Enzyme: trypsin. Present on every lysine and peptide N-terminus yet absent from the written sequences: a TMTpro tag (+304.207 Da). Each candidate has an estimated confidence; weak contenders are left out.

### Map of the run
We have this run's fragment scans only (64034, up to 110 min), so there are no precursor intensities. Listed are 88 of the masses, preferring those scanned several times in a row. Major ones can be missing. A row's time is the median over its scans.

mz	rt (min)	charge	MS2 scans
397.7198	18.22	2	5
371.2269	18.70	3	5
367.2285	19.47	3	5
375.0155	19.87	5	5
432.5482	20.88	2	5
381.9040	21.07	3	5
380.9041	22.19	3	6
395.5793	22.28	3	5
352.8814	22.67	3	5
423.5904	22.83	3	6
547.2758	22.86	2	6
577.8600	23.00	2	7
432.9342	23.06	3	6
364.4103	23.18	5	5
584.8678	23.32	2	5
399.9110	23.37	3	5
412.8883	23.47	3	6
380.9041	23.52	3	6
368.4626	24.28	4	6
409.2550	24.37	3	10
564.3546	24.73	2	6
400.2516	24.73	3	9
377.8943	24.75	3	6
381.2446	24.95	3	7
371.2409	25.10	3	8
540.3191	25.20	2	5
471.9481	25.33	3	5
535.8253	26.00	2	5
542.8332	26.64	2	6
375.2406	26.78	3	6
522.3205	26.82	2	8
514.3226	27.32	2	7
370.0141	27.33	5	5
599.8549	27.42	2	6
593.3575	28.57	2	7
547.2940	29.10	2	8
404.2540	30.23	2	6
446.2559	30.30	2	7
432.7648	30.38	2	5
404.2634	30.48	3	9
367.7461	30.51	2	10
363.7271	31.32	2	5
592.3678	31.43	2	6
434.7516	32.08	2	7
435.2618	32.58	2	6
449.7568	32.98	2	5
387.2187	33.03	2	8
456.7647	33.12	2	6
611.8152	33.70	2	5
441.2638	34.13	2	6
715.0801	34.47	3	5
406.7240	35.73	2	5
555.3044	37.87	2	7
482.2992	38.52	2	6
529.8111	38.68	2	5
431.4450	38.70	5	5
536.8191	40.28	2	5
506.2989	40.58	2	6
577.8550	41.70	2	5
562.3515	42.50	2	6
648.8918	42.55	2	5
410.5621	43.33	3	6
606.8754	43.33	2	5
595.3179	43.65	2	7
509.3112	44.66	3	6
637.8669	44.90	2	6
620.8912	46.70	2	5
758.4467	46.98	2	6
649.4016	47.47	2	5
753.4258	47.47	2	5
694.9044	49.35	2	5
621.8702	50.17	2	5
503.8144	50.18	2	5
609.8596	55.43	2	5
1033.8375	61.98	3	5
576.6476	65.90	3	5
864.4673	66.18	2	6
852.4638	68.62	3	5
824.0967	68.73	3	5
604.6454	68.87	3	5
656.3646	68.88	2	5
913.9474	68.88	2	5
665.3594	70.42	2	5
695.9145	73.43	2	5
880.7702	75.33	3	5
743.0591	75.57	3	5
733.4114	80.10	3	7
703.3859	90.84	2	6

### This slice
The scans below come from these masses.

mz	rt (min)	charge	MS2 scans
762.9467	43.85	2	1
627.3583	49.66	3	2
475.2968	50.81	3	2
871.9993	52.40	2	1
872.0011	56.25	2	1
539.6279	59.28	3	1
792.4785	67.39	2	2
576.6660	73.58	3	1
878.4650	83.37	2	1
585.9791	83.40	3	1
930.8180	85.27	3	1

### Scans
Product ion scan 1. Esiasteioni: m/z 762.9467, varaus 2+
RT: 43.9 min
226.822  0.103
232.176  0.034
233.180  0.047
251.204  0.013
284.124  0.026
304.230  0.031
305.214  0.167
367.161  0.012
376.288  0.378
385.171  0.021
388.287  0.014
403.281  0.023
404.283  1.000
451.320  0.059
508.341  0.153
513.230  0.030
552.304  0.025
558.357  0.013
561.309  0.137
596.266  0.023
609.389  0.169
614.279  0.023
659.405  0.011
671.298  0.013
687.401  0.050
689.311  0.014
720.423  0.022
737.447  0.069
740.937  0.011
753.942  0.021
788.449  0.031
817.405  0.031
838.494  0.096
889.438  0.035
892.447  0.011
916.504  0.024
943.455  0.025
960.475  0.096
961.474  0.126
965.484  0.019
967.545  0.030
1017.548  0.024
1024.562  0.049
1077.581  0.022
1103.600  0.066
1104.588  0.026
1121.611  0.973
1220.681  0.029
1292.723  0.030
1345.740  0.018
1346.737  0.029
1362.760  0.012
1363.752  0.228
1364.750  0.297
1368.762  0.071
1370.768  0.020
Top hit: VPGETQTGK
How sure: confident, 99%
Fragment assignments: 404.283: b1 | 1121.611: y8 | 376.288: a1 | 609.389: y3 | 305.214: tag ion | 508.341: y2 | 561.309: y8(2+) | 838.494: y5 | 737.447: y4 | 1103.600: y8-H2O | 451.320: y1 | 687.401: b4 | 1024.562: y7 | 788.449: b5 | 513.230: internal PGETQ | 967.545: y6 | 1104.588: y8-NH3 | 284.124: internal PGE | 552.304: y8-H2O(2+) | 1017.548: b7 | 916.504: b6 | 614.279: internal PGETQT | 720.423: y4-NH3 | 753.942: parent-H2O(2+) | 385.171: internal PGET | 558.357: b3 | 659.405: a4

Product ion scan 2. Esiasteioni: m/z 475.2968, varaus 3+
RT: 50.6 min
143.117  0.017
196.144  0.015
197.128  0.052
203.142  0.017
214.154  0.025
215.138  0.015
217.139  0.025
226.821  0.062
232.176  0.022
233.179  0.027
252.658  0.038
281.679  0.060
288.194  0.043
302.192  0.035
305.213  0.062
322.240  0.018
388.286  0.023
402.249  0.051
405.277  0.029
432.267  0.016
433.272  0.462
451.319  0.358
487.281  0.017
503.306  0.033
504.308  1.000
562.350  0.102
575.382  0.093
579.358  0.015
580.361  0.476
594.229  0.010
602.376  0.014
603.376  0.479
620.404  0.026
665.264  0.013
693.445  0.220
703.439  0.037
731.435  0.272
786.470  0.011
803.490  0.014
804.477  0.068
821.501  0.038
Top hit: QAVQIEK
How sure: confident, 99%
Fragment assignments: 504.308: b2 | 603.376: b3 | 580.361: y2 | 433.272: b1 | 451.319: y1 | 731.435: b4 | 693.445: y3 | 562.350: y2-H2O | 575.382: a3 | 804.477: y4-NH3 | 305.213: tag ion | 281.679: y2-H2O(2+) | 402.249: y4-H2O(2+) | 821.501: y4 | 703.439: a4 | 405.277: a1 | 487.281: b2-NH3 | 803.490: y4-H2O

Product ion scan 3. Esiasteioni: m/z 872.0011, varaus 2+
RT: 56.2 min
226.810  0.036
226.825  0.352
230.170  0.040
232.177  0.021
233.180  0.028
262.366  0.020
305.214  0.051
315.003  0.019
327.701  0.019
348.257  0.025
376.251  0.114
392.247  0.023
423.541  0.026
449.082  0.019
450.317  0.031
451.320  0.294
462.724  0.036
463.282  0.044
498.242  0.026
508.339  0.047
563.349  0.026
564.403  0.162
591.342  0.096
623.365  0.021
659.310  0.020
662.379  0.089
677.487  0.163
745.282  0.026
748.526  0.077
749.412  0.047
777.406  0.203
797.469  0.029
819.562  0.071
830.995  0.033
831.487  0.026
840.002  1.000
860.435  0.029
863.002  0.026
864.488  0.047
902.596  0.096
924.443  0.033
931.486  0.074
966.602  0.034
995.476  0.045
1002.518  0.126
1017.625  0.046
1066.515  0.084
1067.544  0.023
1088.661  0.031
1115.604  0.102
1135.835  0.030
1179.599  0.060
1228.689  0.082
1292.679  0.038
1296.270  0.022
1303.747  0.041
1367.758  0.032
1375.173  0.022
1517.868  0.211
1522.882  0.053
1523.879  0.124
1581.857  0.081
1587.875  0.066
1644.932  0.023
Top hit: ASQADM[Oxidation]AALIK
How sure: confident, 99%
Fragment assignments: 840.002: parent-CH4SO(2+) | 451.320: y1 | 777.406: b5 | 677.487: y3 | 564.403: y2 | 1002.518: b8-CH4SO | 376.251: b1 | 1115.604: b9-CH4SO | 902.596: y6-CH4SO | 591.342: b3 | 662.379: b4 | 1066.515: b8 | 1228.689: b10-CH4SO | 748.526: y4 | 931.486: b7-CH4SO | 819.562: y5 | 1179.599: b9 | 305.214: tag ion | 749.412: a5 | 1017.625: y7-CH4SO | 995.476: b7 | 463.282: b2 | 1303.747: y10-CH4SO | 1292.679: b10 | 966.602: y6 | 924.443: b6 | 1367.758: y10 | 1088.661: y8-CH4SO | 563.349: a3 | 863.002: parent-H2O(2+) | 348.257: a1

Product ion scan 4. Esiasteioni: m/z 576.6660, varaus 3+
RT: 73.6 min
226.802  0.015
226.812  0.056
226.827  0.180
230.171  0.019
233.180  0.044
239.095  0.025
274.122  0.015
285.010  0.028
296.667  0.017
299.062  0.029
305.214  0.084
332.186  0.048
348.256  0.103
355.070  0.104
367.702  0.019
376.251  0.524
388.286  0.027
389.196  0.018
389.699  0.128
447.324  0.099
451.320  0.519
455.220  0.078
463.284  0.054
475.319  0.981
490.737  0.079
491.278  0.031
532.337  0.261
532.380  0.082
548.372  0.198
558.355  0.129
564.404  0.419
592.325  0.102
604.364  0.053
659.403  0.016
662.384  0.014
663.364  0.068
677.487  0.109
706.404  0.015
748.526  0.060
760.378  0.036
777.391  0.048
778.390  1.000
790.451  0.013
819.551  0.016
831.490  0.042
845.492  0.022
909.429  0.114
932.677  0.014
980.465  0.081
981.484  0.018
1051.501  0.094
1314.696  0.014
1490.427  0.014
Against scan 3, this peptide measures about 15.01 Da lighter. Recurring here: scan 3's b1, b2, y1, y2, y3, y4 and y5. Shifted by that mass: that scan's b6 to 909.429, b7 to 980.465, b8 to 1051.501.
Top hit: ASQ[Deamidated]ADMAALIK
How sure: confident, 99%
Fragment assignments: 778.390: b5 | 376.251: b1 | 451.320: y1 | 564.404: y2 | 909.429: b6 | 677.487: y3 | 348.256: a1 | 592.325: b3 | 1051.501: b8 | 305.214: tag ion | 980.465: b7 | 663.364: b4 | 748.526: y4 | 463.284: b2 | 760.378: b5-H2O | 819.551: y5 | 274.122: internal MAA

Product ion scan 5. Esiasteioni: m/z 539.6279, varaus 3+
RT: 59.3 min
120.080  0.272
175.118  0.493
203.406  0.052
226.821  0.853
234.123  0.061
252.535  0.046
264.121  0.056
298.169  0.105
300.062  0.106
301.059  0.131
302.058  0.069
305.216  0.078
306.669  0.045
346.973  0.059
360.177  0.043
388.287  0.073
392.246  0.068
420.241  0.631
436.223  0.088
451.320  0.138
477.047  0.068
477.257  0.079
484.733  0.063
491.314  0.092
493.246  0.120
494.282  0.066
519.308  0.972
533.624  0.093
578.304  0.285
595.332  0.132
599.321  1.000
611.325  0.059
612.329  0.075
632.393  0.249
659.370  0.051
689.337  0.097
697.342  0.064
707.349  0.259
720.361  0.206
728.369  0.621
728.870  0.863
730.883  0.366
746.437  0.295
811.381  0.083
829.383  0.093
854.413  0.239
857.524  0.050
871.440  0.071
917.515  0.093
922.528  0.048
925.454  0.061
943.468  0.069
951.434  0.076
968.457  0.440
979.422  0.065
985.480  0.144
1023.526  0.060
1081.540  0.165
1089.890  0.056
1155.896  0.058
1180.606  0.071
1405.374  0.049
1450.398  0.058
Top hit: DVINFETYRR
How sure: confident, 99%
Fragment assignments: 599.321: y9(2+) | 519.308: b2 | 420.241: b1 | 175.118: y1 | 968.457: y7-NH3 | 746.437: b4 | 578.304: y4-NH3 | 120.080: F immonium | 707.349: y5-NH3 | 632.393: b3 | 854.413: y6-NH3 | 1081.540: y8-NH3 | 985.480: y7 | 595.332: y4 | 493.246: y7(2+) | 298.169: y4(2+) | 533.624: parent-H2O(3+) | 491.314: a2 | 436.223: y6(2+) | 477.257: y3-NH3 | 305.216: tag ion | 1180.606: y9-NH3 | 871.440: y6 | 392.246: a1 | 494.282: y3 | 484.733: y7-NH3(2+)

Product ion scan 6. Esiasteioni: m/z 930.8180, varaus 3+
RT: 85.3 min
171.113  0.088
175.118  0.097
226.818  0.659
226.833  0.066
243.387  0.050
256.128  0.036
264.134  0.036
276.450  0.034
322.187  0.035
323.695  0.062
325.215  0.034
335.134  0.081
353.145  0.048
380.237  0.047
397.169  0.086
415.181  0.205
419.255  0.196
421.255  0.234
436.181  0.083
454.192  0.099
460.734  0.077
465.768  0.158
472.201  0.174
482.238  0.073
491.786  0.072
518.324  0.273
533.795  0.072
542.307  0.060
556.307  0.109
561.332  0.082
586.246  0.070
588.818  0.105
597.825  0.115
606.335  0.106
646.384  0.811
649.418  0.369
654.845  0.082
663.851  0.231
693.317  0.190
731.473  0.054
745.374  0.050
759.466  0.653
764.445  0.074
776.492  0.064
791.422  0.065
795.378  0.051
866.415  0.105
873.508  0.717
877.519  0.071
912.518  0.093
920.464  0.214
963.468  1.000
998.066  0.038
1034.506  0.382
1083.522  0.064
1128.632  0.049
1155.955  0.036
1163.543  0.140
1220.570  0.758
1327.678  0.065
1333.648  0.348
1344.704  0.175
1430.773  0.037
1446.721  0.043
Top hit: NVQLNGPTTDIIGEAPAMQDVFR
How sure: tentative, 50%
Not ruled out: NVQINGPTTDIIGEAPAMQDVFR (tentative, 50%)
Fragment assignments for the leading candidate: 963.468: y8 | 646.384: b3 | 1220.570: y11 | 873.508: b5 | 759.466: b4 | 1034.506: y9 | 1333.648: y12 | 518.324: b2 | 421.255: y3 | 415.181: internal PTTD | 419.255: b1 | 1344.704: b10 | 1163.543: y10 | 866.415: y7 | 175.118: y1 | 912.518: b6-H2O | 171.113: internal IG | 482.238: y8(2+) | 1327.678: b10-NH3 | 731.473: a4 | 795.378: y6 | 1128.632: b8 | 256.128: internal GPT | 322.187: y2

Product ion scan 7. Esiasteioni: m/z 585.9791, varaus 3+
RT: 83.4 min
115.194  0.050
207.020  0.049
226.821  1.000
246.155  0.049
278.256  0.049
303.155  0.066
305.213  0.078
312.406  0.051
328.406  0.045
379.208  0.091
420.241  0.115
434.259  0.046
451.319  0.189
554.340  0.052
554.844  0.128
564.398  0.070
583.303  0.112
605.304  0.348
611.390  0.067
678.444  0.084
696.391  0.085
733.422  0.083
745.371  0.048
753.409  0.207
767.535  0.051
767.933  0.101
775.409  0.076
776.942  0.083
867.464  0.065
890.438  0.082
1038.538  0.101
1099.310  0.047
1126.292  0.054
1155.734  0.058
Top hit: N[Deamidated]YLGIDGIPEFGR
How sure: confident, 99%
Fragment assignments: 605.304: y5 | 753.409: b4 | 420.241: b1 | 583.303: b2 | 1038.538: b7 | 379.208: y3 | 696.391: b3 | 890.438: y8 | 305.213: tag ion | 775.409: y7 | 303.155: y5(2+)

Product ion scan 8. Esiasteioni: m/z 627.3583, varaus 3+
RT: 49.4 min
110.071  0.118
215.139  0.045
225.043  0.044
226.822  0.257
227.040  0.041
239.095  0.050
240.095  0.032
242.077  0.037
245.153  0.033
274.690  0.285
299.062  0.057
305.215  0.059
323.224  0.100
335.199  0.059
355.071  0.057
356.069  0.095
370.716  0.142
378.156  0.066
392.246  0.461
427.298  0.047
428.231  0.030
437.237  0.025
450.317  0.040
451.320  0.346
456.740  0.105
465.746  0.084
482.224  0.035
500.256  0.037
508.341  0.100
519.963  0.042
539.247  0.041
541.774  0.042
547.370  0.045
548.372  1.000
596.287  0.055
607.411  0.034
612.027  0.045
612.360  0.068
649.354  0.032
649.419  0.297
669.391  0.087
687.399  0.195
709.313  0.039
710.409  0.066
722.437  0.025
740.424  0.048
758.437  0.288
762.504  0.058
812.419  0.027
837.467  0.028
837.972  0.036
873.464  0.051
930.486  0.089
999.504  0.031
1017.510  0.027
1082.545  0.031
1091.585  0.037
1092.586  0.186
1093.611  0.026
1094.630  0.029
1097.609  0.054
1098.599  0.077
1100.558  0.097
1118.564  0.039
Top hit: SPPTAN[Deamidated]GSTITPK
How sure: confident, 99%
Fragment assignments: 548.372: y2 | 392.246: b1 | 451.320: y1 | 649.419: y3 | 758.437: b5 | 274.690: y2(2+) | 687.399: b4 | 1100.558: b9-H2O | 930.486: b7 | 669.391: b4-H2O | 305.215: tag ion | 762.504: y4 | 873.464: b6 | 740.424: b5-H2O | 215.139: internal TI | 539.247: internal PPTAN[Deamidated]G | 1118.564: b9 | 482.224: internal PPTAN[Deamidated] | 999.504: b8-H2O | 1017.510: b8

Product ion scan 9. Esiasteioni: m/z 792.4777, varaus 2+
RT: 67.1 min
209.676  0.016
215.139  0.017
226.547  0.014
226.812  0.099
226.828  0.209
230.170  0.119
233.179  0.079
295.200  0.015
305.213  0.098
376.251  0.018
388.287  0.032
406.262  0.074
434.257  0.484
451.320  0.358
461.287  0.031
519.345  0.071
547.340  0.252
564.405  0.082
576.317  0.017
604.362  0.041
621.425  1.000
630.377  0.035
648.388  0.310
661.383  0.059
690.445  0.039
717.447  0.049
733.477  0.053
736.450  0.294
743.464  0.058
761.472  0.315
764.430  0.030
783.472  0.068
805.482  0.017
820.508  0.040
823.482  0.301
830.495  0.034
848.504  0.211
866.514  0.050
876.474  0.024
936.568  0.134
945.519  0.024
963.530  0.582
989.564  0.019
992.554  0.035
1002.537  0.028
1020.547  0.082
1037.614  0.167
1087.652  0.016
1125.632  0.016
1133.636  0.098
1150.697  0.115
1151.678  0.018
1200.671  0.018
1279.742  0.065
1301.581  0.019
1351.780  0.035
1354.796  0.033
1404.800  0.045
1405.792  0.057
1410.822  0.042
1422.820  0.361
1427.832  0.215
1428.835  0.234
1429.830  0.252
Top hit: EITLSN[Deamidated]GLK
How sure: confident, 99%
Fragment assignments: 621.425: y3 | 963.530: b6 | 434.257: b1 | 451.320: y1 | 761.472: b4 | 648.388: b3 | 823.482: y5 | 736.450: y4 | 547.340: b2 | 848.504: b5 | 1037.614: y7 | 936.568: y6 | 1150.697: y8 | 305.213: tag ion | 1133.636: b8 | 564.405: y2 | 1020.547: b7 | 406.262: a1 | 519.345: a2 | 783.472: parent-H2O(2+) | 743.464: b4-H2O | 733.477: a4 | 820.508: a5 | 992.554: a7 | 630.377: b3-H2O | 830.495: b5-H2O | 1002.537: b7-H2O | 945.519: b6-H2O | 215.139: internal IT

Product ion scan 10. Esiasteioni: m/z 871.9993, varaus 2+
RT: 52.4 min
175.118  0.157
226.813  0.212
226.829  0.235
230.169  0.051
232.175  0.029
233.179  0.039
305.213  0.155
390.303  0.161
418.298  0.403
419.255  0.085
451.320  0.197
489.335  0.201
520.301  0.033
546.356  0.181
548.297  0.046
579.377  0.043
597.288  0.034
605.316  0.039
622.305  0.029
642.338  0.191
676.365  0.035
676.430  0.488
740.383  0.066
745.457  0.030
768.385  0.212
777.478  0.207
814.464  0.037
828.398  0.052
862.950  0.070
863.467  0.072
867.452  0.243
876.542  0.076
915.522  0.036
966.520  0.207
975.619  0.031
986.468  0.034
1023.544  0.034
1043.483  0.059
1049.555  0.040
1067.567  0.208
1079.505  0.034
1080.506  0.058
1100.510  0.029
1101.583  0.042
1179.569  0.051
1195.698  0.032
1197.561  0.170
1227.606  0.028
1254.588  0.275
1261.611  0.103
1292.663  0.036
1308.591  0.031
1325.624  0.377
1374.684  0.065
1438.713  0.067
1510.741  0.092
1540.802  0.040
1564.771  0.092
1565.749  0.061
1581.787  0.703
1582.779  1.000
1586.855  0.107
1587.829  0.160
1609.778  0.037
Top hit: NEGYVVTPQK
How sure: confident, 99%
Fragment assignments: 676.430: y3 | 867.452: b5 | 768.385: b4 | 1067.567: b7 | 777.478: y4 | 966.520: b6 | 451.320: y1 | 305.213: tag ion | 419.255: b1 | 876.542: y5 | 548.297: b2 | 579.377: y2 | 1049.555: b7-H2O | 605.316: b3 | 520.301: a2 | 1195.698: y8 | 975.619: y6

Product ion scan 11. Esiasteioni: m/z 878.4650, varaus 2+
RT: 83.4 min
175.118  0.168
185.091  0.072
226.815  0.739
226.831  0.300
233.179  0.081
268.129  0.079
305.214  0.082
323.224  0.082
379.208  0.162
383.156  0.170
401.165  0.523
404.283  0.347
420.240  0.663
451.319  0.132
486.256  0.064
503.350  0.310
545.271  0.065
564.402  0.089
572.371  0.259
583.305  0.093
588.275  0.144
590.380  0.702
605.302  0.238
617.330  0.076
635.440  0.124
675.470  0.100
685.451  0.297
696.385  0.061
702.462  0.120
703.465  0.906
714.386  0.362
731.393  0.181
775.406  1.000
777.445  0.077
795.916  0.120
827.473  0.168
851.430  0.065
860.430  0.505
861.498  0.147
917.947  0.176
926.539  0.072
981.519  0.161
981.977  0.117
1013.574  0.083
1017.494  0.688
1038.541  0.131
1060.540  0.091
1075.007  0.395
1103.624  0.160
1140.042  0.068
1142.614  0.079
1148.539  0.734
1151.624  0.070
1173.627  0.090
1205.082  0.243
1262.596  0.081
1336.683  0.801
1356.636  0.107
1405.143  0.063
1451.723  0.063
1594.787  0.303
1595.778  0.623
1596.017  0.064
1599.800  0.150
The same neutral mass as scan 7, in a different charge state and at about the same time. The peaks in common include scan 7's b1, b2, b3, b7, y3, y5 and y7.
Top hit: N[Deamidated]YLGIDGIPEFGR
How sure: confident, 99%
Fragment assignments: 775.406: y7 | 1336.683: y12 | 420.240: b1 | 605.302: y5 | 175.118: y1 | 379.208: y3 | 981.519: b6 | 588.275: y5-NH3 | 1038.541: b7 | 583.305: b2 | 1060.540: y10 | 1173.627: y11 | 305.214: tag ion | 1151.624: b8 | 696.385: b3

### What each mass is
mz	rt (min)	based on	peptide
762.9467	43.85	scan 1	VPGETQTGK
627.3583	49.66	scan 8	SPPTAN[Deamidated]GSTITPK
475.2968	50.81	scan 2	QAVQIEK
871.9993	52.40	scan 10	NEGYVVTPQK
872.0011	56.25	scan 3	ASQADM[Oxidation]AALIK
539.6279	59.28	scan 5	DVINFETYRR
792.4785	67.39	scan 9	EITLSN[Deamidated]GLK
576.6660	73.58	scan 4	ASQ[Deamidated]ADMAALIK
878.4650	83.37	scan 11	N[Deamidated]YLGIDGIPEFGR
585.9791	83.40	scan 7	N[Deamidated]YLGIDGIPEFGR
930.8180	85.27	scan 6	NVQLNGPTTDIIGEAPAMQDVFR (I or L uncertain)